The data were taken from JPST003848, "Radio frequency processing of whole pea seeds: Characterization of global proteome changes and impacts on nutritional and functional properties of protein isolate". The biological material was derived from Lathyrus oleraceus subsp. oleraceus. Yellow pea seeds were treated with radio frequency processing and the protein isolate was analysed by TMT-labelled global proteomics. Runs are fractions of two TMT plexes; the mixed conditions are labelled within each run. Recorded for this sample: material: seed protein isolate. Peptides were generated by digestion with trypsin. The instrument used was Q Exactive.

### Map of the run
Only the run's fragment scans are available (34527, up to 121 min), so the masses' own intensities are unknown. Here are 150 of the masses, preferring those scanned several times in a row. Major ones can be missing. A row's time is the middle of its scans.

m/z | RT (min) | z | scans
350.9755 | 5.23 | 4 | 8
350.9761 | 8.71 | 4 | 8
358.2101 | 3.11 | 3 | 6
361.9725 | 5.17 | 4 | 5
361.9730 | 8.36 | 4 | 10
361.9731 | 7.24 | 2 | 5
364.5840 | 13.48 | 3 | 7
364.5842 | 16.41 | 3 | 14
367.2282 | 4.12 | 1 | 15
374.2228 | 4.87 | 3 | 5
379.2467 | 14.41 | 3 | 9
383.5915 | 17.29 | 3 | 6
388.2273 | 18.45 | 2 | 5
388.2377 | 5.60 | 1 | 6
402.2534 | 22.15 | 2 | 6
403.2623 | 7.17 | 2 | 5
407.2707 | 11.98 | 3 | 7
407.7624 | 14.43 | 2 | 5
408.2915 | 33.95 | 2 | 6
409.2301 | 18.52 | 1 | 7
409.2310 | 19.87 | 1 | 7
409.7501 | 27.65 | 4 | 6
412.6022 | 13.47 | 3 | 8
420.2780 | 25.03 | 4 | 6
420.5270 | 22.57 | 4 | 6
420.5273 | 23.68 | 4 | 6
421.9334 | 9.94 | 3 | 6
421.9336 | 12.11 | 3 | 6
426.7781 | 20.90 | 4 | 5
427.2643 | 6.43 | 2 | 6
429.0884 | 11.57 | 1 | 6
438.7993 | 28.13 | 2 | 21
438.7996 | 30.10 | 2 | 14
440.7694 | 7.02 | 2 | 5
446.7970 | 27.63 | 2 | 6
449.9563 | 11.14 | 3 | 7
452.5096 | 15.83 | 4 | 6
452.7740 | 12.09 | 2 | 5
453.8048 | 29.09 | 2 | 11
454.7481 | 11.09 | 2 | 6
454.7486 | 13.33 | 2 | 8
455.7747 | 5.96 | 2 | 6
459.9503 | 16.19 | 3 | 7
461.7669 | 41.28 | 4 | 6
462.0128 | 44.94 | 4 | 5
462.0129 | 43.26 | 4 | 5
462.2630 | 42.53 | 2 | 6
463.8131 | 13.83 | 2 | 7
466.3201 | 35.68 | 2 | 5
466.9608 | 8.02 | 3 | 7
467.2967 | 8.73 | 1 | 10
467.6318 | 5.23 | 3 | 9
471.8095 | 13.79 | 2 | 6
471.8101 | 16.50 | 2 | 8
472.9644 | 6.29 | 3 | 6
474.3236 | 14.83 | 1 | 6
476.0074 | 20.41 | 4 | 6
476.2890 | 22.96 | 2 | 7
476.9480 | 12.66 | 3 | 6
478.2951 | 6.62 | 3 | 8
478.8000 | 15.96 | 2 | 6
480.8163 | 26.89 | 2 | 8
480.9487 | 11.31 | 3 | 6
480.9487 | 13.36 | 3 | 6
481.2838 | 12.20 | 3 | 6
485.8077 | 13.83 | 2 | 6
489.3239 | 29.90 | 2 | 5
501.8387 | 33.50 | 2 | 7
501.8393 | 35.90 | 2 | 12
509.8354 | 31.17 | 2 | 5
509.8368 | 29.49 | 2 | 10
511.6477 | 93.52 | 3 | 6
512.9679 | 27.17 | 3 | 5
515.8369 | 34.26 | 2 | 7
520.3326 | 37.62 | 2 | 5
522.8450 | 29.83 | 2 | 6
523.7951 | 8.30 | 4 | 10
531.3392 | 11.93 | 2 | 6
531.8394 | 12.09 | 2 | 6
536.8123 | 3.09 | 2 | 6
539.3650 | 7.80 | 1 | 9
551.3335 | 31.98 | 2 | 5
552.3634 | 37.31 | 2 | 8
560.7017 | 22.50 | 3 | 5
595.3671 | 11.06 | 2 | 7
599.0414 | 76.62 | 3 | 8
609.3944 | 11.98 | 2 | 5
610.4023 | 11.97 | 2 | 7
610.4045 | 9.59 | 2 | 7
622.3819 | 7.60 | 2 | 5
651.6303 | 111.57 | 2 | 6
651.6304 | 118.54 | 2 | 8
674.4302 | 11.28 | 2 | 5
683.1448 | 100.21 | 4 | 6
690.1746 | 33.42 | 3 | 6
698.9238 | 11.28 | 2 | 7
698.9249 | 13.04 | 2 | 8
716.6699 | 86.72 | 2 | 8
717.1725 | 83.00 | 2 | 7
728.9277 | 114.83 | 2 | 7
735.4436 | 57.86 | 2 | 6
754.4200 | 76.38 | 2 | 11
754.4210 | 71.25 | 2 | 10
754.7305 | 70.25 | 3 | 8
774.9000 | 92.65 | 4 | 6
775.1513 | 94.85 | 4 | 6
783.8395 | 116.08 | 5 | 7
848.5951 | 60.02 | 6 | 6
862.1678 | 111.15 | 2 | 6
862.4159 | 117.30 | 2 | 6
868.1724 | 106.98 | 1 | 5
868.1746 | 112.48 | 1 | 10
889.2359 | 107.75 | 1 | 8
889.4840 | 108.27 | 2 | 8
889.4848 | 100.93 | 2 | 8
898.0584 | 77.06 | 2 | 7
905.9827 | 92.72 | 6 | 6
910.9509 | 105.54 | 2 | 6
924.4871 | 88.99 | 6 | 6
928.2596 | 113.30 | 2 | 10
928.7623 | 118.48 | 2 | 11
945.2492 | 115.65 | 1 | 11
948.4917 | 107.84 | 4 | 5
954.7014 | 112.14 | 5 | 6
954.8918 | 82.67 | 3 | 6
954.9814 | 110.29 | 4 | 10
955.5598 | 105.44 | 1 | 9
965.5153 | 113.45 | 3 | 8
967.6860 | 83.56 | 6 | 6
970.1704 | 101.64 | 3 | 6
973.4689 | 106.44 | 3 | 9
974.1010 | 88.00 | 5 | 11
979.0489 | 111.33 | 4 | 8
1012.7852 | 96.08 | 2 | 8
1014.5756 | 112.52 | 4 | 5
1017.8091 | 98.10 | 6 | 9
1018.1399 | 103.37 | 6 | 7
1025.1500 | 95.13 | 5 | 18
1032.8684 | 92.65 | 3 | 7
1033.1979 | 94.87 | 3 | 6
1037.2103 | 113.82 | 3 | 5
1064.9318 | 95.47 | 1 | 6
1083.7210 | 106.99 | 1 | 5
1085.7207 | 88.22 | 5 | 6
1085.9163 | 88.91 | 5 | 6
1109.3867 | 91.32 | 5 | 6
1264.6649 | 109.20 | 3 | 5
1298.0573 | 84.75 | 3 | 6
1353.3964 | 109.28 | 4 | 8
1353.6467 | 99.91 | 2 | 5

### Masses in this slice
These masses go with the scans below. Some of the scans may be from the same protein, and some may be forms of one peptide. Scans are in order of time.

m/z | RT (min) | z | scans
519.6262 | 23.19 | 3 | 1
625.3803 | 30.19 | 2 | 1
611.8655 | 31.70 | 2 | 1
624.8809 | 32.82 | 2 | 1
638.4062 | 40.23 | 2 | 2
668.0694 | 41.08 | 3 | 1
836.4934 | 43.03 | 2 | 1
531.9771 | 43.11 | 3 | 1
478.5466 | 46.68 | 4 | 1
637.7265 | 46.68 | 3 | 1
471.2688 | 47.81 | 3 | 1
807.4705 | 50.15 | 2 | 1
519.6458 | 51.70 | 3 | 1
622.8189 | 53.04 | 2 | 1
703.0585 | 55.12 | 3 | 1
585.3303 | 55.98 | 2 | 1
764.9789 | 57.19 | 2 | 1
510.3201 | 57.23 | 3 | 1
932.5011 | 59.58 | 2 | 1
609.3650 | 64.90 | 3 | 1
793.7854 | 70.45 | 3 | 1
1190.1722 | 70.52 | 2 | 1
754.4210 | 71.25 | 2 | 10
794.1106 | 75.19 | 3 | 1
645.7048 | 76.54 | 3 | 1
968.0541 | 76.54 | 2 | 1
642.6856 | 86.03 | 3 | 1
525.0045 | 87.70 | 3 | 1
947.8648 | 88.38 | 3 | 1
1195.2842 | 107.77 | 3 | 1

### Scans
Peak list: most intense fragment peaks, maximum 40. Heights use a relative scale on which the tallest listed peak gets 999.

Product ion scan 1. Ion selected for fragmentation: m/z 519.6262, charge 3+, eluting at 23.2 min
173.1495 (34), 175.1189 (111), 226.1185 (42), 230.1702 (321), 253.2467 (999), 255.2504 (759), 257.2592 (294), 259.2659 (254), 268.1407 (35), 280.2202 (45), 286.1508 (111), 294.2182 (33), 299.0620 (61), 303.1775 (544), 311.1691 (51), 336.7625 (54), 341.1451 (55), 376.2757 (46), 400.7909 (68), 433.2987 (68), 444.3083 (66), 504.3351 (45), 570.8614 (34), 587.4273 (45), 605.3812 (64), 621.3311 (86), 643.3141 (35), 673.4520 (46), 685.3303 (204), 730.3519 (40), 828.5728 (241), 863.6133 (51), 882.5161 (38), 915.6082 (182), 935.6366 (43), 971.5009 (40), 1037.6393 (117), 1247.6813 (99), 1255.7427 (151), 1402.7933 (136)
Marked peaks:
y1 376.2757
y2 433.2987
y3 504.3351
y4 605.3812
b3(2+) 286.1508
b5 685.3303
b5-64 621.3311
cleaved tag 230.1702
Suggested sequence: [+229.1629]-M[+15.9949]HGGGPAVTAGK[+229.1629]
Chance of being right: 85%
Not ruled out: [+229.1629]-MH[+15.9949]GGGPAVTAGK[+229.1629] - 5%
The peaks do not settle the modification site.
Protein: formate--tetrahydrofolate ligase (KIW84_066450, A0A9D4WI23)

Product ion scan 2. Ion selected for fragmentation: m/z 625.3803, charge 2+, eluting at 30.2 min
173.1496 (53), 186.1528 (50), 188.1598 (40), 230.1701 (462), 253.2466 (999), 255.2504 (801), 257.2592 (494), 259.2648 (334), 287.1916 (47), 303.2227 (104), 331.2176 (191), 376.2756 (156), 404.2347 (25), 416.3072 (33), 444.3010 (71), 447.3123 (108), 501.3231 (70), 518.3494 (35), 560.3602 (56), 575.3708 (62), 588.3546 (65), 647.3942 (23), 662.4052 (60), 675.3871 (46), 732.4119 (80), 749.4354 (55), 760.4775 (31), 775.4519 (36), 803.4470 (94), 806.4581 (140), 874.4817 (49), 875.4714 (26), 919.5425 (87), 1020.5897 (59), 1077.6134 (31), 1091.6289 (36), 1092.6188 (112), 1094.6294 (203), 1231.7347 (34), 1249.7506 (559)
Marked peaks:
y1 376.2756
y2 447.3123
y3 518.3494
y4 575.3708
y5 662.4052
y6 749.4354
y7 806.4581
y8 919.5425
b1 331.2176
b2 444.3010
b3 501.3231
b4 588.3546
b5 675.3871
b6 732.4119
b7 803.4470
b8 874.4817
a1 303.2227
a2 416.3072
a4 560.3602
a5 647.3942
a7 775.4519
p 1249.7506
cleaved tag 230.1701
Suggested sequence: [+229.1629]-TLGSSGAAK[+229.1629]
Chance of being right: 99%
Not ruled out: none close
Protein: Histone H2A (KIW84_057002, A0A9D4X312)

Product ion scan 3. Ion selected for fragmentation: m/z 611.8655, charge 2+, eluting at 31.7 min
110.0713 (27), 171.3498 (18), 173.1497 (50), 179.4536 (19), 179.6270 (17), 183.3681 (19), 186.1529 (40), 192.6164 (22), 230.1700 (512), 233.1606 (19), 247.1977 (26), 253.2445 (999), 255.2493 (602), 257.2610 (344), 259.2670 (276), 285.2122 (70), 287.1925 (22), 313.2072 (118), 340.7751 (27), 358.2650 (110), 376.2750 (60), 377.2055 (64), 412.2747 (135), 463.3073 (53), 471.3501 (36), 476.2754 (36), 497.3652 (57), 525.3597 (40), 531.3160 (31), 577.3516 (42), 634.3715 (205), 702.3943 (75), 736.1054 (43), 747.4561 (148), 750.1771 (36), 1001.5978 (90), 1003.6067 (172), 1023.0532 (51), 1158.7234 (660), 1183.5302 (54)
Marked peaks:
y1 376.2750
y2 463.3073
y3 577.3516
y4 634.3715
y5 747.4561
b1 377.2055
b2 476.2754
y1-18 358.2650
b2-64 412.2747
b3-64 525.3597
cleaved tag 230.1700
Suggested sequence: [+229.1629]-M[+15.9949]VIGNSK[+229.1629]
Chance of being right: 90%
Not ruled out: none close
Protein: formate--tetrahydrofolate ligase (KIW84_066450, A0A9D4WI23)

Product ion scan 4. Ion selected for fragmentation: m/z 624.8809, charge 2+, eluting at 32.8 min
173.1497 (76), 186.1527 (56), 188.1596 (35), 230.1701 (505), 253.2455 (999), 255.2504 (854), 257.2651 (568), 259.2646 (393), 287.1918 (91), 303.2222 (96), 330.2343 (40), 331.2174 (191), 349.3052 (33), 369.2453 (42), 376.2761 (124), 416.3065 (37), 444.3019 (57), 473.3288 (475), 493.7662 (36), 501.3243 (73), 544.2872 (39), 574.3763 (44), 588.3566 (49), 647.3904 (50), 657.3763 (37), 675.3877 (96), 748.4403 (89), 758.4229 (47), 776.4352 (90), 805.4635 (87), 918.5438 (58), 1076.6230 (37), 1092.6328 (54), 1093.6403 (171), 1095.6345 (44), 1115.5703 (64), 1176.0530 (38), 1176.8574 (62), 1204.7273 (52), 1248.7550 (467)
Marked peaks:
y1 376.2761
y2 473.3288
y3 574.3763
y5 748.4403
y6 805.4635
y7 918.5438
b1 331.2174
b2 444.3019
b3 501.3243
b4 588.3566
b5 675.3877
b6 776.4352
b5-18 657.3763
b6-18 758.4229
a1 303.2222
a2 416.3065
a5 647.3904
p 1248.7550
cleaved tag 230.1701
Suggested sequence: [+229.1629]-TLGSSTPK[+229.1629]
Chance of being right: 99%
Not ruled out: none close
Protein: a variant or close relative of Histone H2A (KIW84_057002, A0A9D4X312)

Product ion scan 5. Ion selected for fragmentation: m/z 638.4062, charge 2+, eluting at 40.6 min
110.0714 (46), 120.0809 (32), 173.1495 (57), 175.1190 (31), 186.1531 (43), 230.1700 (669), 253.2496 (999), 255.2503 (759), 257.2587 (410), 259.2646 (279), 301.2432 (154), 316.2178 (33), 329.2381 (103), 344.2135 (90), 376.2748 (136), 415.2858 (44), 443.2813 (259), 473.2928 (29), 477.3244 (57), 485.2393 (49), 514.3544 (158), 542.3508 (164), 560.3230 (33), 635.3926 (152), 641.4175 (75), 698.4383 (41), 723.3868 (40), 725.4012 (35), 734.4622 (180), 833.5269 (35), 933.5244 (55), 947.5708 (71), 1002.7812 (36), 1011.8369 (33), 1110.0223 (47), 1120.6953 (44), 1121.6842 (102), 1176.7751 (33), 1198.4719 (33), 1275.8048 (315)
Marked peaks:
y1 376.2748
y2 477.3244
y4 635.3926
y5 734.4622
y6 833.5269
y7 947.5708
b1 329.2381
b2 443.2813
b3 542.3508
b4 641.4175
b5 698.4383
a1 301.2432
a2 415.2858
a3 514.3544
p 1275.8048
cleaved tag 230.1700
Suggested sequence: [+229.1629]-VNVVGTTK[+229.1629]
Chance of being right: 99%
Not ruled out: none close
Protein: Very-long-chain 3-oxoacyl-CoA reductase 1 (KIW84_052811, A0A9D4WR45)

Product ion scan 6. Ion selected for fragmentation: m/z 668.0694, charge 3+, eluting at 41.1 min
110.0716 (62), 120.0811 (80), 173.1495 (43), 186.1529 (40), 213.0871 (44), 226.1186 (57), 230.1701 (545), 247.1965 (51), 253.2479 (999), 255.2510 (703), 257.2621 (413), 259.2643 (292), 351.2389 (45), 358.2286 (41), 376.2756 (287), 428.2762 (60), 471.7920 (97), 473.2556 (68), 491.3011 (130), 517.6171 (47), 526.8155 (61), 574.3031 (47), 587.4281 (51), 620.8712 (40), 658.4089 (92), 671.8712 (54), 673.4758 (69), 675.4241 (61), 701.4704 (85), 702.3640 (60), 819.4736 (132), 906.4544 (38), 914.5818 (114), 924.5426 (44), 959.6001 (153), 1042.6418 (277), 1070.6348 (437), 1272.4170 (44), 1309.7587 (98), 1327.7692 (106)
Marked peaks:
y1 376.2756
y2 491.3011
y4 675.4241
y6 819.4736
b1 587.4281
b2 701.4704
b2(2+) 351.2389
b4(2+) 428.2762
b5(2+) 471.7920
b6 1070.6348
b8(2+) 620.8712
b9 1327.7692
b6-18(2+) 526.8155
b9-18 1309.7587
a2 673.4758
a6 1042.6418
cleaved tag 230.1701
Suggested sequence: [+229.1629]-K[+229.1629]NPGSQIGSAIDK[+229.1629]
Chance of being right: 99%
Not ruled out: none close
Protein: Acetyl-coenzyme A carboxylase carboxyl transferase subunit alpha, chloroplastic (ACCA, Q41008)

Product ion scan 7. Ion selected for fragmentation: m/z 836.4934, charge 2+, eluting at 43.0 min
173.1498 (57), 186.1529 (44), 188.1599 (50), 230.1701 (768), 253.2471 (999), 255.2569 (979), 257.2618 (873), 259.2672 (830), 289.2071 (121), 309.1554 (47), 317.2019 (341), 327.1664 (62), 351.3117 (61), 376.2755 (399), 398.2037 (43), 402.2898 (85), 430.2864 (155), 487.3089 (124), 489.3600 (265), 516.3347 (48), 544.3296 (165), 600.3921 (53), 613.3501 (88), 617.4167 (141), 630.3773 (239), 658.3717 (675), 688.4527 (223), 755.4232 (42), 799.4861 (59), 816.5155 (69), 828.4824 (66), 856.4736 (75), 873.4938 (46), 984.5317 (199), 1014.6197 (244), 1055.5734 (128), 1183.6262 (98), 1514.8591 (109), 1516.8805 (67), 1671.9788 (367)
Marked peaks:
y1 376.2755
y2 489.3600
y3 617.4167
y4 688.4527
y5 816.5155
y7 1014.6197
b1 317.2019
b2 430.2864
b3 487.3089
b4 544.3296
b5 658.3717
b6 755.4232
b7 856.4736
b8 984.5317
b9 1055.5734
b10 1183.6262
y3-17 600.3921
y5-17 799.4861
a1 289.2071
a2 402.2898
a4 516.3347
a5 630.3773
a7 828.4824
p 1671.9788
internal-PTQ-18 309.1554
internal-PTQ 327.1664
internal-PTQA 398.2037
cleaved tag 230.1701
Suggested sequence: [+229.1629]-SLGGNPTQAQLK[+229.1629]
Chance of being right: 99%
Not ruled out: none close
Protein: Calcium-binding protein cml13 (KIW84_025253, A0A9D5B8R2)

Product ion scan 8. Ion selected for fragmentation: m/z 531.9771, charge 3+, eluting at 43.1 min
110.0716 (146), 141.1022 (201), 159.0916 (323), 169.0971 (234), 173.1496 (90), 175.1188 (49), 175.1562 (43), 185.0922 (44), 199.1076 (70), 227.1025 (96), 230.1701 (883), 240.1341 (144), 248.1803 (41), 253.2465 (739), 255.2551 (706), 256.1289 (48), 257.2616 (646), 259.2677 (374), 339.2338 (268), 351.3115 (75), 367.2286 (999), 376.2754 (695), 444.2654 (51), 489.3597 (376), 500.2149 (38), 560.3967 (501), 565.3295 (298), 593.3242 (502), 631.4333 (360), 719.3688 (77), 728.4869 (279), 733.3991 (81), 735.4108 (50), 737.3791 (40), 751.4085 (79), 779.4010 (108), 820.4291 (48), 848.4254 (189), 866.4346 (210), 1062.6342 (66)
Marked peaks:
y1 376.2754
y2 489.3597
y3 560.3967
y4 631.4333
y5 728.4869
b1 367.2286
b3 593.3242
b4 779.4010
b5 866.4346
b5-18 848.4254
a1 339.2338
a3 565.3295
a4 751.4085
internal-PA-28 141.1022
internal-PA 169.0971
internal-SP 185.0922
internal-PE-28 199.1076
internal-PE 227.1025
internal-PAA 240.1341
internal-SPA 256.1289
internal-PEWS 500.2149
immonium H 110.0716
immonium W 159.0916
cleaved tag 230.1701
Suggested sequence: [+229.1629]-HPEWSPAAIK[+229.1629]
Chance of being right: 99%
Not ruled out: none close
Protein: Subtilisin-like protease (KIW84_020119, A0A9D4Y4U7)

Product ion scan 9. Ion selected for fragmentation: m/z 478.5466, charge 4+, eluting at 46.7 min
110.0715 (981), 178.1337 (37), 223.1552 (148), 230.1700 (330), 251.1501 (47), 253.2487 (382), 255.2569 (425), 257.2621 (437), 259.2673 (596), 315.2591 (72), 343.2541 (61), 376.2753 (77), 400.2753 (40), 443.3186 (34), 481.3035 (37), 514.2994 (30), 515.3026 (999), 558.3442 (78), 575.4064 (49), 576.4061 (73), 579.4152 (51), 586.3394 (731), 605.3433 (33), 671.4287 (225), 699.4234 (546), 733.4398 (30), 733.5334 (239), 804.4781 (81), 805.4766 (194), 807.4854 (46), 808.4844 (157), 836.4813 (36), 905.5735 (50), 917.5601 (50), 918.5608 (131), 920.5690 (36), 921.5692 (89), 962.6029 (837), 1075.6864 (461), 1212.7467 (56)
Marked peaks:
y1 376.2753
y2 733.5334
y4 905.5735
y5 962.6029
y6 1075.6864
y7 1212.7467
b1 343.2541
b2 400.2753
b3 515.3026
b4 586.3394
b5 699.4234
b6 836.4813
a1 315.2591
a4 558.3442
a5 671.4287
a6 808.4844
internal-LH-28 223.1552
internal-LH 251.1501
immonium H 110.0715
cleaved tag 230.1700
Suggested sequence: [+229.1629]-IGDALHIGGDK[+229.1629]K[+229.1629]
Chance of being right: 99%
Not ruled out: none close
Protein: Uncharacterized protein (KIW84_032930, A0A9D4XW78)

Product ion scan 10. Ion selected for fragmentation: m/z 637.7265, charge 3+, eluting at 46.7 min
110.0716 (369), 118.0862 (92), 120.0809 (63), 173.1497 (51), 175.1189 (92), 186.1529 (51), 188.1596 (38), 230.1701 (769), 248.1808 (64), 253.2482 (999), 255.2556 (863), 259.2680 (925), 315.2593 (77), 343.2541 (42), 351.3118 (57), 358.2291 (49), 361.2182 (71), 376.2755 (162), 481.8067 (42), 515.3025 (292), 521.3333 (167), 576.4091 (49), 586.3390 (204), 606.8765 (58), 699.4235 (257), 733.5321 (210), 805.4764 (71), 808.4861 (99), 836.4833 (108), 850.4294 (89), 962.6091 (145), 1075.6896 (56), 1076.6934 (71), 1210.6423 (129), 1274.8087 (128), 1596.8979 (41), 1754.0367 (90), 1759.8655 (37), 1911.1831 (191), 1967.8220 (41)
The same neutral mass as scan 9, in a different charge state and at about the same time. Recurring here: that scan's b3, b4, b5, b6, y1, y2, y5 and y6.
Marked peaks:
y1 376.2755
y2 733.5321
y5 962.6091
y5(2+) 481.8067
y6 1075.6896
y7(2+) 606.8765
b1 343.2541
b3 515.3025
b4 586.3390
b5 699.4235
b6 836.4833
a1 315.2593
a6 808.4861
immonium H 110.0716
cleaved tag 230.1701
y6 iso1 1076.6934
Suggested sequence: [+229.1629]-IGDALHIGGDK[+229.1629]K[+229.1629]
Chance of being right: 99%
Not ruled out: none close
Protein: Uncharacterized protein (KIW84_032930, A0A9D4XW78)

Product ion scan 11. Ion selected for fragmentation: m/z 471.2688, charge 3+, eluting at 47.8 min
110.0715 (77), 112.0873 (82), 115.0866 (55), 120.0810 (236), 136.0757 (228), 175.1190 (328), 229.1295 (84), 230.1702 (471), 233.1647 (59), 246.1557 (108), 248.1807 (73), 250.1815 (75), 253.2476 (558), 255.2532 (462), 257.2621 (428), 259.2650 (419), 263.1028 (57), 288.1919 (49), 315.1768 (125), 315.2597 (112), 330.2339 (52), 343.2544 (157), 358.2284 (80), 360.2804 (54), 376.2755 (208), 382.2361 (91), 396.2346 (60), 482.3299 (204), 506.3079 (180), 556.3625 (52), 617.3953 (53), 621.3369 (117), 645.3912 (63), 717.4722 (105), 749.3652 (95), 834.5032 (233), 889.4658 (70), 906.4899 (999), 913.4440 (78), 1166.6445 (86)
Marked peaks:
y1 175.1190
y2 246.1557
y4 506.3079
y5 621.3369
y7 913.4440
b1 343.2544
b2(2+) 250.1815
b4(2+) 396.2346
b5 906.4899
b7 1166.6445
y2-17 229.1295
b2-17 482.3299
b3-17 645.3912
b5-17 889.4658
a1 315.2597
internal-DF 263.1028
immonium R-17 112.0873
immonium F 120.0810
immonium Y 136.0757
cleaved tag 230.1702
Suggested sequence: [+229.1629]-IRYEDFIAR
Chance of being right: 99%
Not ruled out: none close
Protein: Calcium-binding protein cml13 (KIW84_025253, A0A9D5B8R2)

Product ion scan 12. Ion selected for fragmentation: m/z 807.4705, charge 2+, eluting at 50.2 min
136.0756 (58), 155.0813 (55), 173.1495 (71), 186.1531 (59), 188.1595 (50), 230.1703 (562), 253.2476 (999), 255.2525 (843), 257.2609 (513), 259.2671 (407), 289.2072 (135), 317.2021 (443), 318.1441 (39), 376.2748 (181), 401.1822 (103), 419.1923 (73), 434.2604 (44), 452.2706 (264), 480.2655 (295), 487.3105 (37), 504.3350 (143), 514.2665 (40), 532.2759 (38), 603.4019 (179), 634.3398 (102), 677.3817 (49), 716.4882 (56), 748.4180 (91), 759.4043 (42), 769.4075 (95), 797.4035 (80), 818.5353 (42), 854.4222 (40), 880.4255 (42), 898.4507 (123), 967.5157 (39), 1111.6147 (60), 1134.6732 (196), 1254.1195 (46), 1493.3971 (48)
Marked peaks:
y1 376.2748
y2 504.3350
y3 603.4019
y4 716.4882
y8 1134.6732
b1 317.2021
b2 480.2655
b4 634.3398
b5 797.4035
b6 898.4507
y2-17 487.3105
a1 289.2072
a2 452.2706
a5 769.4075
internal-YPG 318.1441
internal-PGYT 419.1923
internal-PGYTI 532.2759
immonium Y 136.0756
cleaved tag 230.1703
Suggested sequence: [+229.1629]-SYPGYTIVQK[+229.1629]
Chance of being right: 99%
Not ruled out: none close
Protein: Homogentisate 1,2-dioxygenase (KIW84_044122, A0A9D4XK84)

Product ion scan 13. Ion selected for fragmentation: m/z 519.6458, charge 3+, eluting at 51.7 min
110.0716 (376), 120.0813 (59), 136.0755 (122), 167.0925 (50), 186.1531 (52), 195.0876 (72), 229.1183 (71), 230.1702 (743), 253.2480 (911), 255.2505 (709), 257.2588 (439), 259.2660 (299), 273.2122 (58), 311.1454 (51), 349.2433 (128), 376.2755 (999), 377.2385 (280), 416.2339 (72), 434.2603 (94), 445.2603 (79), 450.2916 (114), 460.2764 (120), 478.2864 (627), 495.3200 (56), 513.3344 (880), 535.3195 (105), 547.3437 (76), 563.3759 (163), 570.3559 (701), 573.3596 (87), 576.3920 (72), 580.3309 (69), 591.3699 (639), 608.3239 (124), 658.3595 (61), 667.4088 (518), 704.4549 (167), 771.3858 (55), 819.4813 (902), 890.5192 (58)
Marked peaks:
y1 376.2755
y2 513.3344
y3 570.3559
y4 667.4088
b1 377.2385
b2 478.2864
b3 591.3699
b4 704.4549
b5 819.4813
b6 890.5192
b2-18 460.2764
b3-18 573.3596
a1 349.2433
a2 450.2916
a3 563.3759
internal-GH-28 167.0925
internal-GH 195.0876
internal-LD 229.1183
immonium H 110.0716
immonium F 120.0813
cleaved tag 230.1702
Suggested sequence: [+229.1629]-FTILDAPGHK[+229.1629]
Chance of being right: 99%
Not ruled out: none close
Protein: Tr-type G domain-containing protein (KIW84_010849, A0A9D4YPZ0)

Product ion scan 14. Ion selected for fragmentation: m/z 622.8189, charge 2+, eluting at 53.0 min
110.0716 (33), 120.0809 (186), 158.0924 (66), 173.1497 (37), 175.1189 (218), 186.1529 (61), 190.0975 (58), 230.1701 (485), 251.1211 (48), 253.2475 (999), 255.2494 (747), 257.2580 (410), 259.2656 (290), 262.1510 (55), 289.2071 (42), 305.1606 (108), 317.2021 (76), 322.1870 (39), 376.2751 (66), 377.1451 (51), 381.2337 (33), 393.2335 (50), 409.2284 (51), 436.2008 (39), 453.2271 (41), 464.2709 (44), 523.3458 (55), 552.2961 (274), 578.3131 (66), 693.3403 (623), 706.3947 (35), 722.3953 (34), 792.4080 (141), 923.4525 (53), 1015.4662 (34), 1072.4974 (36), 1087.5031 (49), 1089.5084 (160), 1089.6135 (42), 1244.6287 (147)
Marked peaks:
y1 175.1189
y2 322.1870
y3 453.2271
y4 552.2961
b1 317.2021
b2 464.2709
b3 578.3131
b4 693.3403
b5 792.4080
b6 923.4525
y1-17 158.0924
y2-17 305.1606
y3-17 436.2008
a1 289.2071
p 1244.6287
internal-FND 377.1451
immonium F 120.0809
cleaved tag 230.1701
Suggested sequence: [+229.1629]-SFNDVMFR
Chance of being right: 99%
Not ruled out: none close
Protein: formate--tetrahydrofolate ligase (KIW84_066450, A0A9D4WI23)

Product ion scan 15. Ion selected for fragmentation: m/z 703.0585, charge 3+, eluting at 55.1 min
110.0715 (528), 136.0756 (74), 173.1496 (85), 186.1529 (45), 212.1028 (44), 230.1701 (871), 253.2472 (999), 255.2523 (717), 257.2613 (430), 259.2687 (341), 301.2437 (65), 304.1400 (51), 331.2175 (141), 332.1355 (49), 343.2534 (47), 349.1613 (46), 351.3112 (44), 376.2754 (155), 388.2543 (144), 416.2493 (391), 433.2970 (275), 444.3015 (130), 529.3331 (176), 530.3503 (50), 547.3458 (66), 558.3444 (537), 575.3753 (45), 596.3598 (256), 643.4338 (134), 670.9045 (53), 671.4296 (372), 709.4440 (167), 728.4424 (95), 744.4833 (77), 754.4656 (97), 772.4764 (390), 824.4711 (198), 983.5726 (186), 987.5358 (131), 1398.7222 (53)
Marked peaks:
y1 376.2754
y2 433.2970
y3 596.3598
y4 709.4440
y5 824.4711
y6 987.5358
b1 331.2175
b2 444.3015
b3 558.3444
b4 671.4296
b5 772.4764
b7 983.5726
b10 1398.7222
b5-18 754.4656
a3 530.3503
a4 643.4338
a5 744.4833
internal-PN 212.1028
internal-PNH 349.1613
immonium H 110.0715
immonium Y 136.0756
cleaved tag 230.1701
Suggested sequence: [+229.1629]-TLNLTPNHYDLYGK[+229.1629]
Chance of being right: 99%
Not ruled out: none close
Protein: formate--tetrahydrofolate ligase (KIW84_066450, A0A9D4WI23)

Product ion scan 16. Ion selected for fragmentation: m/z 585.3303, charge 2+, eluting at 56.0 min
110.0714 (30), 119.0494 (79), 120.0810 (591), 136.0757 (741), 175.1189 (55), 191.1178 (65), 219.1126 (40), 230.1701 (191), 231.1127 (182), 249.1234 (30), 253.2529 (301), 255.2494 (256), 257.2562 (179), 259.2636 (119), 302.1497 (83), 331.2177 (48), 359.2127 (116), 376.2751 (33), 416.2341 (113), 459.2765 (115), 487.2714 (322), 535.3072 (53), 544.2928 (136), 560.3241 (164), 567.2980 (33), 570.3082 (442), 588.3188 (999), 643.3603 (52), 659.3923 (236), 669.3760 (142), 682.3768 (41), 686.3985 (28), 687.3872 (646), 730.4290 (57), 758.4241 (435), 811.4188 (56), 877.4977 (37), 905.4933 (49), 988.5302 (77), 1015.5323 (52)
Marked peaks:
y1 175.1189
b3 535.3072
b4 682.3768
b5 811.4188
immonium F 120.0810
cleaved tag 230.1701
Suggested sequence: [+229.1629]-SFAFELAR
Chance of being right: 90%
Not ruled out: none close
Protein: Very-long-chain 3-oxoacyl-CoA reductase 1 (KIW84_052811, A0A9D4WR45)

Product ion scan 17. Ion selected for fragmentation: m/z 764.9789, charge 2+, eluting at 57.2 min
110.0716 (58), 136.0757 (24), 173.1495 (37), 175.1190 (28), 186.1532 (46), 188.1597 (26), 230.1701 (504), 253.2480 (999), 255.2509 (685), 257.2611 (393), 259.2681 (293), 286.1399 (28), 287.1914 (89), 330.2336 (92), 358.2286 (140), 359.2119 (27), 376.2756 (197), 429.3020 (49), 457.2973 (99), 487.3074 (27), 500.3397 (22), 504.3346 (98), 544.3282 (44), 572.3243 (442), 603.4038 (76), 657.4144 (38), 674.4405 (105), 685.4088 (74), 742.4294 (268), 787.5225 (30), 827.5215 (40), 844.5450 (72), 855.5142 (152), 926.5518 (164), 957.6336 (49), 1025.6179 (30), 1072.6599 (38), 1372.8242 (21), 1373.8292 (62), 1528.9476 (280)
Marked peaks:
y1 376.2756
y2 504.3346
y3 603.4038
y4 674.4405
y5 787.5225
y6 844.5450
y7 957.6336
y8 1072.6599
b1 287.1914
b2 358.2286
b3 457.2973
b4 572.3243
b5 685.4088
b6 742.4294
b7 855.5142
b8 926.5518
b9 1025.6179
y2-17 487.3074
y4-17 657.4144
y6-17 827.5215
a2 330.2336
a3 429.3020
a4 544.3282
p 1528.9476
internal-AVD 286.1399
cleaved tag 230.1701
Suggested sequence: [+229.1629]-GAVDLGIAVQK[+229.1629]
Chance of being right: 99%
Not ruled out: none close
Protein: formate--tetrahydrofolate ligase (KIW84_066450, A0A9D4WI23)

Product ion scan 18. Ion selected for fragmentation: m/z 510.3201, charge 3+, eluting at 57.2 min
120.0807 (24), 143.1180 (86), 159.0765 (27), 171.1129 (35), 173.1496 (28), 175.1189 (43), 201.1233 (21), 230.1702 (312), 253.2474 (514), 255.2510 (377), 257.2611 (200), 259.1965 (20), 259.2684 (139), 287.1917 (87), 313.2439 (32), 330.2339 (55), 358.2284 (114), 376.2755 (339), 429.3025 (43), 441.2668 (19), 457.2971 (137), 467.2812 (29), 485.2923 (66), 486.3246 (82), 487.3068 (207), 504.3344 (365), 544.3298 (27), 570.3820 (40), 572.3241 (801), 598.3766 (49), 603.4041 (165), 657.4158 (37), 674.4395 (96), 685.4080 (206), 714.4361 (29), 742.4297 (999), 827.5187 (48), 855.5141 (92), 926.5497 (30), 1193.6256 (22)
Same neutral mass as scan 17, in a different charge state and at about the same time. The peaks in common include that scan's b5, b6, b7, b8, y1, y2, y3 and y4.
Marked peaks:
y1 376.2755
y2 504.3344
y3 603.4041
y4 674.4395
b1 287.1917
b2 358.2284
b3 457.2971
b4 572.3241
b5 685.4080
b6 742.4297
b7 855.5141
b8 926.5497
y2-18 486.3246
y2-17 487.3068
y4-17 657.4158
y6-17 827.5187
a1 259.1965
a2 330.2339
a3 429.3025
a4 544.3298
a6 714.4361
internal-AV-28 143.1180
internal-AV 171.1129
cleaved tag 230.1702
Suggested sequence: [+229.1629]-GAVDLGIAVQK[+229.1629]
Chance of being right: 99%
Not ruled out: none close
Protein: formate--tetrahydrofolate ligase (KIW84_066450, A0A9D4WI23)

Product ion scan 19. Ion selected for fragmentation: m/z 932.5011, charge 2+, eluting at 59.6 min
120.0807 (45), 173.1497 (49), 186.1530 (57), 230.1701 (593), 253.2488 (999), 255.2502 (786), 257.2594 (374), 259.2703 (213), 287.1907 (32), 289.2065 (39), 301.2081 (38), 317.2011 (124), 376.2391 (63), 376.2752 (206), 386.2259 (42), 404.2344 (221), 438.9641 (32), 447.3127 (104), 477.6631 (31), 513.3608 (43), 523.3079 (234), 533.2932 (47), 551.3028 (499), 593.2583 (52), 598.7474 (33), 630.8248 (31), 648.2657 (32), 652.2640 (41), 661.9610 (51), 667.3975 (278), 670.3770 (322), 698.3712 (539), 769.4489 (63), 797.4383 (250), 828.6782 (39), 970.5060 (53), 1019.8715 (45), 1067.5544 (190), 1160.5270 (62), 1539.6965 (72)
Marked peaks:
y1 376.2752
y2 447.3127
y4 667.3975
y7 970.5060
y8 1067.5544
b1 317.2011
b2 404.2344
b3 551.3028
b4 698.3712
b5 797.4383
b2-18 386.2259
b3-18 533.2932
a1 289.2065
a2 376.2391
a3 523.3079
a4 670.3770
a5 769.4489
immonium F 120.0807
cleaved tag 230.1701
Suggested sequence: [+229.1629]-SSFFVPSTDGYAK[+229.1629]
Chance of being right: 99%
Not ruled out: none close
Protein: Very-long-chain 3-oxoacyl-CoA reductase 1 (KIW84_052811, A0A9D4WR45)

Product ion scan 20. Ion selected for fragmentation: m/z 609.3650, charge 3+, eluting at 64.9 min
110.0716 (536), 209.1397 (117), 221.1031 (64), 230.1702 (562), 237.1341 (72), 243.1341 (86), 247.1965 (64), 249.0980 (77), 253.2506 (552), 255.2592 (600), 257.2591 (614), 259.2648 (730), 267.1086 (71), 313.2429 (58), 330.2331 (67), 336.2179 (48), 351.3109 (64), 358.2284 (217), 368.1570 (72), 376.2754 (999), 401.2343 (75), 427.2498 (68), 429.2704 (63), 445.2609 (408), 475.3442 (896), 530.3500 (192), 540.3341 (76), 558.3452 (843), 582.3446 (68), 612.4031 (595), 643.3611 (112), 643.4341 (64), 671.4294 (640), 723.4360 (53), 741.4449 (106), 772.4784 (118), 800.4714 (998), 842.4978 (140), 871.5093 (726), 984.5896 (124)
Marked peaks:
y1 376.2754
y2 475.3442
y3 612.4031
y4 741.4449
y5 842.4978
b1 358.2284
b2 445.2609
b3 558.3452
b4 671.4294
b5 800.4714
b6 871.5093
b7 984.5896
y4-18 723.4360
b2-18 427.2498
b3-18 540.3341
a1 330.2331
a3 530.3500
a4 643.4341
a5 772.4784
internal-HV-28 209.1397
internal-HV 237.1341
internal-LE 243.1341
internal-EH-18 249.0980
internal-EH 267.1086
internal-TEH 368.1570
immonium H 110.0716
cleaved tag 230.1702
Suggested sequence: [+229.1629]-QSLLEALTEHVK[+229.1629]
Chance of being right: 99%
Not ruled out: none close
Protein: Protein CutA, chloroplastic (KIW84_051568, A0A9D4WMZ9)

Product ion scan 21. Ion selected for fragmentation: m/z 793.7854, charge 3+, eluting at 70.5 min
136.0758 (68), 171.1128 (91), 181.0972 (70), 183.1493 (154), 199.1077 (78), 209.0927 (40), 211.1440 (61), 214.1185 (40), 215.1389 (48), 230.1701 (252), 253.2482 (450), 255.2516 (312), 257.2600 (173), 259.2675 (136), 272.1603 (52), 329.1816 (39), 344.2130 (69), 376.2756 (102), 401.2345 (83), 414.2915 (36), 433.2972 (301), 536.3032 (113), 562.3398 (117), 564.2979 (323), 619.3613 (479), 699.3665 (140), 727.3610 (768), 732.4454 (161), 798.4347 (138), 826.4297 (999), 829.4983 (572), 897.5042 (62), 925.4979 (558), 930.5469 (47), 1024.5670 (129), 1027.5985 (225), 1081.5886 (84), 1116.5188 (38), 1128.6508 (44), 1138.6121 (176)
Marked peaks:
y1 376.2756
y2 433.2972
y3 562.3398
y4 619.3613
y5 732.4454
y6 829.4983
y7 930.5469
y8 1027.5985
y9 1128.6508
b1 344.2130
b2 401.2345
b3 564.2979
b4 727.3610
b5 826.4297
b6 925.4979
b7 1024.5670
b8 1081.5886
b9 1138.6121
a3 536.3032
a4 699.3665
a5 798.4347
a6 897.5042
internal-GI 171.1128
internal-TP-18 181.0972
internal-PL-28 183.1493
internal-TP 199.1077
internal-PL 211.1440
internal-VGG 214.1185
internal-IT 215.1389
internal-GIT 272.1603
internal-GGIT 329.1816
immonium Y 136.0758
cleaved tag 230.1701
Suggested sequence: [+229.1629]-NGYYVVVGGITPTPLGEGK[+229.1629]
Chance of being right: 99%
Not ruled out: none close
Protein: formate--tetrahydrofolate ligase (KIW84_066450, A0A9D4WI23)

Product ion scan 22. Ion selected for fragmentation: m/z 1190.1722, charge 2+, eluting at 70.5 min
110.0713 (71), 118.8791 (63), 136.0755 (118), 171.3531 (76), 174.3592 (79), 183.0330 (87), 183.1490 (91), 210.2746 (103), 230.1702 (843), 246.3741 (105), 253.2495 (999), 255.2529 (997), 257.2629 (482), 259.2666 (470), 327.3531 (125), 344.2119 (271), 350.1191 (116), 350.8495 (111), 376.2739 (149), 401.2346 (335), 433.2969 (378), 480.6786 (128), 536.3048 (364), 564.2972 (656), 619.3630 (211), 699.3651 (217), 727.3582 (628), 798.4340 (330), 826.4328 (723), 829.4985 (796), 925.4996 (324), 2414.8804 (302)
Same neutral mass as scan 21, in a different charge state and at about the same time. Shared peaks include that scan's b3, b4, b5, b6, y1, y2, y4 and y6.
Marked peaks:
y1 376.2739
y2 433.2969
y4 619.3630
y6 829.4985
b1 344.2119
b2 401.2346
b3 564.2972
b4 727.3582
b5 826.4328
b6 925.4996
a3 536.3048
a4 699.3651
a5 798.4340
immonium Y 136.0755
cleaved tag 230.1702
Suggested sequence: [+229.1629]-NGYYVVVGGITPTPLGEGK[+229.1629]
Chance of being right: 99%
Not ruled out: none close
Protein: formate--tetrahydrofolate ligase (KIW84_066450, A0A9D4WI23)

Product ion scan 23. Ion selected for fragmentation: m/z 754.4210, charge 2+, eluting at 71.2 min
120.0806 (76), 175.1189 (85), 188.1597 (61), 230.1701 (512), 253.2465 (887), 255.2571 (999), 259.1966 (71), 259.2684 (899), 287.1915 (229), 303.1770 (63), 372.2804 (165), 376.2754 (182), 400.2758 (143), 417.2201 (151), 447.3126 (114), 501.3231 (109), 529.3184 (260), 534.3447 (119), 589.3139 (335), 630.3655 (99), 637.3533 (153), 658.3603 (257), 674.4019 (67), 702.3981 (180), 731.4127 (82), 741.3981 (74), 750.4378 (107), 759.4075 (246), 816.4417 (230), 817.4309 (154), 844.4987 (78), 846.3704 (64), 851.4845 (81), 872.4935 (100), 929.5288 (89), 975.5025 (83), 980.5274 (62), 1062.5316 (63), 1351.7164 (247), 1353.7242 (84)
Marked peaks: no assignments
Suggested sequence: no confident match

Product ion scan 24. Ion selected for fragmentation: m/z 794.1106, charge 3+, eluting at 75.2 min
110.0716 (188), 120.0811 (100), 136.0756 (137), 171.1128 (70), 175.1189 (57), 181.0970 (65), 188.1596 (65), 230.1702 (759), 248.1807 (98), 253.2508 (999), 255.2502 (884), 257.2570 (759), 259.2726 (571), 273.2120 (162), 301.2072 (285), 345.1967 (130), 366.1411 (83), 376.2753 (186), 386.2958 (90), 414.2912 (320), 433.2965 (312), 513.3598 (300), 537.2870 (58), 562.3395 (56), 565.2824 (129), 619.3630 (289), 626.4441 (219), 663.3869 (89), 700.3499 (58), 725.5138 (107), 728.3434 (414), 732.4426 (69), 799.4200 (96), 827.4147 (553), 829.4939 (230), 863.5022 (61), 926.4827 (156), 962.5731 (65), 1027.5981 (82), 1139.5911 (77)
Against scan 21, this peptide measures about 0.98 Da heavier. The peaks in common include that scan's y1, y2, y3, y4, y5, y6 and y8. Shifted by that mass: scan 21's b1 to 345.1967, b3 to 565.2824, b4 to 728.3434, b5 to 827.4147, b6 to 926.4827.
Marked peaks:
y1 376.2753
y2 433.2965
y3 562.3395
y4 619.3630
y5 732.4426
y6 829.4939
y8 1027.5981
b1 345.1967
b3 565.2824
b4 728.3434
b5 827.4147
b6 926.4827
b9 1139.5911
a3 537.2870
a4 700.3499
a5 799.4200
immonium Y 136.0756
cleaved tag 230.1702
Suggested sequence: [+229.1629]-N[+0.9840]GYYVVVGGITPTPLGEGK[+229.1629]
Chance of being right: 99%
Not ruled out: none close
Protein: formate--tetrahydrofolate ligase (KIW84_066450, A0A9D4WI23)

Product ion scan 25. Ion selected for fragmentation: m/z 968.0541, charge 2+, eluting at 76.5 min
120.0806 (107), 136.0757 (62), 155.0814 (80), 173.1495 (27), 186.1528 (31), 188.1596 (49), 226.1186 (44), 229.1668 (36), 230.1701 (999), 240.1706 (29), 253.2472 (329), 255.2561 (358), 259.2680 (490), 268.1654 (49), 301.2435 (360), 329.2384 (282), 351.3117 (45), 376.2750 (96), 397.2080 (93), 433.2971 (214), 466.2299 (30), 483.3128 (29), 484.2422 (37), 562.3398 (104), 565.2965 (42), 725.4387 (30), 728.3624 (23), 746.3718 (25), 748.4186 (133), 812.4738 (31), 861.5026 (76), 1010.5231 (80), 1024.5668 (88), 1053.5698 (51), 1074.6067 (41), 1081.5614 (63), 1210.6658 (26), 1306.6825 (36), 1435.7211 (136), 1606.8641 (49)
Marked peaks:
y1 376.2750
y2 433.2971
y3 562.3398
y4 748.4186
y5 861.5026
y6 1024.5668
y8 1210.6658
y12 1606.8641
b1 329.2384
b3 483.3128
b5 725.4387
b6 812.4738
b8 1074.6067
a1 301.2435
internal-PGI 268.1654
internal-PGIE 397.2080
internal-PGIES 484.2422
immonium Y 136.0757
cleaved tag 230.1701
Suggested sequence: [+229.1629]-VPGIESVYLWEGK[+229.1629]
Chance of being right: 99%
Not ruled out: none close
Protein: Protein CutA, chloroplastic (KIW84_051568, A0A9D4WMZ9)

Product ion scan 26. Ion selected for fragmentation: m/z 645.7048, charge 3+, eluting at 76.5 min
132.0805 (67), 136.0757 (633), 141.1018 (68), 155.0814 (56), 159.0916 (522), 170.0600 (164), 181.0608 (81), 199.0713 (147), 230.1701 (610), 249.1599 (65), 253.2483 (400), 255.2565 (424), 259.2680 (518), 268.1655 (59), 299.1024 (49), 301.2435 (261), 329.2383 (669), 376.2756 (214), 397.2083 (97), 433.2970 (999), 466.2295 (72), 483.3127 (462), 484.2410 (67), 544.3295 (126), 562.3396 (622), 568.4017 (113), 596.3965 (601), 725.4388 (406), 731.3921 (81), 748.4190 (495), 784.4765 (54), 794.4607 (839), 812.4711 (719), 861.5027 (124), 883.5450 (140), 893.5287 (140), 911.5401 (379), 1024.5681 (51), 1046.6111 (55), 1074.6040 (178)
The same neutral mass as scan 25, in a different charge state and at about the same time. Shared peaks include that scan's b6, b8, y1, y2, y3, y4, y5 and y6.
Marked peaks:
y1 376.2756
y2 433.2970
y3 562.3396
y4 748.4190
y5 861.5027
y6 1024.5681
b1 329.2383
b3 483.3127
b4 596.3965
b5 725.4388
b6 812.4711
b7 911.5401
b8 1074.6040
y3-18 544.3295
y4-17 731.3921
b6-18 794.4607
b7-18 893.5287
a1 301.2435
a4 568.4017
a6 784.4765
a7 883.5450
a8 1046.6111
internal-PG 155.0814
internal-PGI 268.1655
internal-PGIE 397.2083
internal-PGIES 484.2410
immonium Y 136.0757
immonium W 159.0916
cleaved tag 230.1701
Suggested sequence: [+229.1629]-VPGIESVYLWEGK[+229.1629]
Chance of being right: 99%
Not ruled out: none close
Protein: Protein CutA, chloroplastic (KIW84_051568, A0A9D4WMZ9)

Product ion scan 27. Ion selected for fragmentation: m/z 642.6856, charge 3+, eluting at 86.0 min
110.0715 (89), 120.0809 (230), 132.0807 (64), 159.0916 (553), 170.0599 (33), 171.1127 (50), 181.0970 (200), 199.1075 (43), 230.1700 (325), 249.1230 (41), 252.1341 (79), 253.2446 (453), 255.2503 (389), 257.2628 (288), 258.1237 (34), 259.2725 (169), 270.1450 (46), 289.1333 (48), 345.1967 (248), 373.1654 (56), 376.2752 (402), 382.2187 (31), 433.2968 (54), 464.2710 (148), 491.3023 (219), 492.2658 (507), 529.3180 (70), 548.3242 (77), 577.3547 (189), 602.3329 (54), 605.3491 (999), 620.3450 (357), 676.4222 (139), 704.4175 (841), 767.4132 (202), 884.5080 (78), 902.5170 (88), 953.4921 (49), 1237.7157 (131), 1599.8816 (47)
Marked peaks:
y1 376.2752
y2 491.3023
y3 620.3450
y4 767.4132
y5 953.4921
b1 345.1967
b2 492.2658
b3 605.3491
b4 704.4175
b6 902.5170
y3-18 602.3329
b6-18 884.5080
a2 464.2710
a3 577.3547
a4 676.4222
internal-PT-28 171.1127
internal-PT-18 181.0970
internal-PT 199.1075
internal-PTA-18 252.1341
internal-AW 258.1237
internal-PTA 270.1450
immonium F 120.0809
immonium W 159.0916
cleaved tag 230.1700
Suggested sequence: [+229.1629]-DFLVPTAWFEDK[+229.1629]
Chance of being right: 99%
Not ruled out: none close
Protein: Homogentisate 1,2-dioxygenase (KIW84_044122, A0A9D4XK84)

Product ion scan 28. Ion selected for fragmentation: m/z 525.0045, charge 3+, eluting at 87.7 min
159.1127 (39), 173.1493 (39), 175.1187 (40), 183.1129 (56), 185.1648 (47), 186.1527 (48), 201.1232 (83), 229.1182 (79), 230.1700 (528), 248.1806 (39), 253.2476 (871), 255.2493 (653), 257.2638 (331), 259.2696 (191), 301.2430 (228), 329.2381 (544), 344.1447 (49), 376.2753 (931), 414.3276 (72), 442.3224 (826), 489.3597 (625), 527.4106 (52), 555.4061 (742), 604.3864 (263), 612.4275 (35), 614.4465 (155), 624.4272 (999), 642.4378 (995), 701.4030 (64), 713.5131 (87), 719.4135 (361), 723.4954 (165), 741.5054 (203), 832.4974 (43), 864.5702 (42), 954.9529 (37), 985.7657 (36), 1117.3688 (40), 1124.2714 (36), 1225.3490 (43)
Marked peaks:
y1 376.2753
y2 489.3597
y3 604.3864
y4 719.4135
y5 832.4974
b1 329.2381
b2 442.3224
b3 555.4061
b4 642.4378
b5 741.5054
y4-18 701.4030
b4-18 624.4272
b5-18 723.4954
a1 301.2430
a2 414.3276
a3 527.4106
a4 614.4465
a5 713.5131
internal-LS-18 183.1129
internal-LS 201.1232
internal-LD 229.1182
internal-LDD 344.1447
cleaved tag 230.1700
Suggested sequence: [+229.1629]-VLLSVLDDLK[+229.1629]
Chance of being right: 99%
Not ruled out: none close
Protein: formate--tetrahydrofolate ligase (KIW84_066450, A0A9D4WI23)

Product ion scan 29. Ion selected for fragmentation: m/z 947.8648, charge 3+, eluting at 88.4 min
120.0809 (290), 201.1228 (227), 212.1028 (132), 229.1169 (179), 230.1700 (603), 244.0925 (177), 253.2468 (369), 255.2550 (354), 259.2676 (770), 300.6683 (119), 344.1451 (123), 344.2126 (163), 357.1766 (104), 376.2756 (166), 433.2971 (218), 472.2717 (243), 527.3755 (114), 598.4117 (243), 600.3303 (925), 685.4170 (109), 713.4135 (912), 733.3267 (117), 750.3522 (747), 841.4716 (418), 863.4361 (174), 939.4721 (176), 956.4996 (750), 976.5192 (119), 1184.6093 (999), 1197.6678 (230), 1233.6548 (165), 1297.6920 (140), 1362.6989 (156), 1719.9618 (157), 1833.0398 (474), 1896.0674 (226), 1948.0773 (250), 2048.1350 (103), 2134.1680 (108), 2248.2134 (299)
Marked peaks:
y1 376.2756
b3 527.3755
b4 598.4117
b10 1197.6678
immonium F 120.0809
cleaved tag 230.1700
Suggested sequence: [+229.1629]-LALALGDENAVPMPVAAAANEAFK[+229.1629]
Chance of being right: 60%
Not ruled out: none close
Protein: Oxidoreductase glyr1 (KIW84_045388, A0A9D5AX55), if the peptide is right
Apparently also in the isolation window: [+229.1629]-NQQLQDLDLFVNSVDLK[+229.1629]EGSLLLPNYNSR (4+), giving b2 472.2717, b3 600.3303, b4 713.4135, y6 750.3522, b5 841.4716, y7 863.4361, b6 956.4996, y8 976.5192, b8 1184.6093, y11 1233.6548, b9 1297.6920, y12 1362.6989, y13 1719.9618, y14 1833.0398, y15 1948.0773, y17 2134.1680, y18 2248.2134

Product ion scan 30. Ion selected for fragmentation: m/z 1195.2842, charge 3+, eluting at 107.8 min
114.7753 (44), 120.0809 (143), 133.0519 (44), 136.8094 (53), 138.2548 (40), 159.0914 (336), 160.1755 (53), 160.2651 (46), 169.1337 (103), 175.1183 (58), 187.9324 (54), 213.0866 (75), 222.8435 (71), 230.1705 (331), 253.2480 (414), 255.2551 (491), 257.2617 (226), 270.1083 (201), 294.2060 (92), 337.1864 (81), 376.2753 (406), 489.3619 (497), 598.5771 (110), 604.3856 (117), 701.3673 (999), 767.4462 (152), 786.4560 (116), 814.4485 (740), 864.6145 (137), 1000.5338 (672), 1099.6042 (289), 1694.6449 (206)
Marked peaks:
y1 376.2753
y2 489.3619
y3 604.3856
y4 767.4462
b4 701.3673
b5 814.4485
b6 1000.5338
b7 1099.6042
a5 786.4560
immonium F 120.0809
immonium W 159.0914
cleaved tag 230.1705
Suggested sequence: [+229.1629]-NLEDLWVETFPVGTEWDQLDSLYDIK[+229.1629]
Chance of being right: 90%
Not ruled out: none close
Protein: Variant 2, Protein HEAT INTOLERANT 4 (KIW84_071397, A0A9D4ZTM2)

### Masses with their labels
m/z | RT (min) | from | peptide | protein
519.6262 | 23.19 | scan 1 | [+229.1629]-M[+15.9949]HGGGPAVTAGK[+229.1629] (site uncertain) | formate--tetrahydrofolate ligase (A0A9D4WI23)
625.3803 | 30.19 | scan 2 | [+229.1629]-TLGSSGAAK[+229.1629] | Histone H2A (A0A9D4X312)
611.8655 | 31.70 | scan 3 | [+229.1629]-M[+15.9949]VIGNSK[+229.1629] | formate--tetrahydrofolate ligase (A0A9D4WI23)
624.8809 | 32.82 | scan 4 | [+229.1629]-TLGSSTPK[+229.1629] | a variant or close relative of Histone H2A (A0A9D4X312)
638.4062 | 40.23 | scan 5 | [+229.1629]-VNVVGTTK[+229.1629] | Very-long-chain 3-oxoacyl-CoA reductase 1 (A0A9D4WR45)
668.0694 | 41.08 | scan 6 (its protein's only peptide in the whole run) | [+229.1629]-K[+229.1629]NPGSQIGSAIDK[+229.1629] | ACCA (rests on one peptide)
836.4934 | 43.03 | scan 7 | [+229.1629]-SLGGNPTQAQLK[+229.1629] | Calcium-binding protein cml13 (A0A9D5B8R2)
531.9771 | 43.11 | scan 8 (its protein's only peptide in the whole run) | [+229.1629]-HPEWSPAAIK[+229.1629] | Subtilisin-like protease (A0A9D4Y4U7) (rests on one peptide)
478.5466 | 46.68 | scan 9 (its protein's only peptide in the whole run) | [+229.1629]-IGDALHIGGDK[+229.1629]K[+229.1629] | Uncharacterized protein (A0A9D4XW78) (rests on one peptide)
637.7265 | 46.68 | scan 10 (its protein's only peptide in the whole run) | [+229.1629]-IGDALHIGGDK[+229.1629]K[+229.1629] | Uncharacterized protein (A0A9D4XW78) (rests on one peptide)
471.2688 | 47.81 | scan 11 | [+229.1629]-IRYEDFIAR | Calcium-binding protein cml13 (A0A9D5B8R2)
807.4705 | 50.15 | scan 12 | [+229.1629]-SYPGYTIVQK[+229.1629] | Homogentisate 1,2-dioxygenase (A0A9D4XK84)
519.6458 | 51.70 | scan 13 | [+229.1629]-FTILDAPGHK[+229.1629] | Tr-type G domain-containing protein (A0A9D4YPZ0)
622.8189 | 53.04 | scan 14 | [+229.1629]-SFNDVMFR | formate--tetrahydrofolate ligase (A0A9D4WI23)
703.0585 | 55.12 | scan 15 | [+229.1629]-TLNLTPNHYDLYGK[+229.1629] | formate--tetrahydrofolate ligase (A0A9D4WI23)
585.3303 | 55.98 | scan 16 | [+229.1629]-SFAFELAR | Very-long-chain 3-oxoacyl-CoA reductase 1 (A0A9D4WR45)
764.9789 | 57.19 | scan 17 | [+229.1629]-GAVDLGIAVQK[+229.1629] | formate--tetrahydrofolate ligase (A0A9D4WI23)
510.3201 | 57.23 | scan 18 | [+229.1629]-GAVDLGIAVQK[+229.1629] | formate--tetrahydrofolate ligase (A0A9D4WI23)
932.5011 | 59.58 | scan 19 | [+229.1629]-SSFFVPSTDGYAK[+229.1629] | Very-long-chain 3-oxoacyl-CoA reductase 1 (A0A9D4WR45)
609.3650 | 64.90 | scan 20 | [+229.1629]-QSLLEALTEHVK[+229.1629] | Protein CutA, chloroplastic (A0A9D4WMZ9)
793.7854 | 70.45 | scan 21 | [+229.1629]-NGYYVVVGGITPTPLGEGK[+229.1629] | formate--tetrahydrofolate ligase (A0A9D4WI23)
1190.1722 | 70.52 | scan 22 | [+229.1629]-NGYYVVVGGITPTPLGEGK[+229.1629] | formate--tetrahydrofolate ligase (A0A9D4WI23)
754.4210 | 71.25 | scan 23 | no label | -
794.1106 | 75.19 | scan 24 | [+229.1629]-N[+0.9840]GYYVVVGGITPTPLGEGK[+229.1629] | formate--tetrahydrofolate ligase (A0A9D4WI23)
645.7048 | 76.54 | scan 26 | [+229.1629]-VPGIESVYLWEGK[+229.1629] | Protein CutA, chloroplastic (A0A9D4WMZ9)
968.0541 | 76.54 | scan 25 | [+229.1629]-VPGIESVYLWEGK[+229.1629] | Protein CutA, chloroplastic (A0A9D4WMZ9)
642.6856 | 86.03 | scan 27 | [+229.1629]-DFLVPTAWFEDK[+229.1629] | Homogentisate 1,2-dioxygenase (A0A9D4XK84)
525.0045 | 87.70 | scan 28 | [+229.1629]-VLLSVLDDLK[+229.1629] | formate--tetrahydrofolate ligase (A0A9D4WI23)
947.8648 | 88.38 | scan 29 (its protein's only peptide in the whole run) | [+229.1629]-LALALGDENAVPMPVAAAANEAFK[+229.1629] (uncertain) | Oxidoreductase glyr1 (A0A9D5AX55), if the peptide is right (rests on one peptide)
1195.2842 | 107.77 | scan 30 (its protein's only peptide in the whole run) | [+229.1629]-NLEDLWVETFPVGTEWDQLDSLYDIK[+229.1629] | Variant 2, Protein HEAT INTOLERANT 4 (A0A9D4ZTM2) (rests on one peptide)

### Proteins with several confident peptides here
- Scans 1, 3, 14, 15, 17, 18, 21, 22, 24 and 28: 7 peptides of formate--tetrahydrofolate ligase (KIW84_066450, A0A9D4WI23). These scans cover residues 96-109, 114-123, 127-145, 248-255, 349-355, 466-477 and 554-564 of its 695 residues.
- Scans 2 and 4: 2 peptides of Histone H2A (KIW84_057002, A0A9D4X312) or of its close relatives.
- Scans 5, 16 and 19: 3 peptides of Very-long-chain 3-oxoacyl-CoA reductase 1 (KIW84_052811, A0A9D4WR45). These scans cover residues 68-75, 164-171 and 251-263 of its 320 residues.
- Scans 7 and 11: 2 peptides of Calcium-binding protein cml13 (KIW84_025253, A0A9D5B8R2). These scans cover residues 70-81 and 166-174 of its 185 residues.
- Scans 12 and 27: 2 peptides of Homogentisate 1,2-dioxygenase (KIW84_044122, A0A9D4XK84). These scans cover residues 232-253 of its 442 residues.
- Scans 20, 25 and 26: 2 peptides of Protein CutA, chloroplastic (KIW84_051568, A0A9D4WMZ9). These scans cover residues 122-134 and 149-160 of its 192 residues.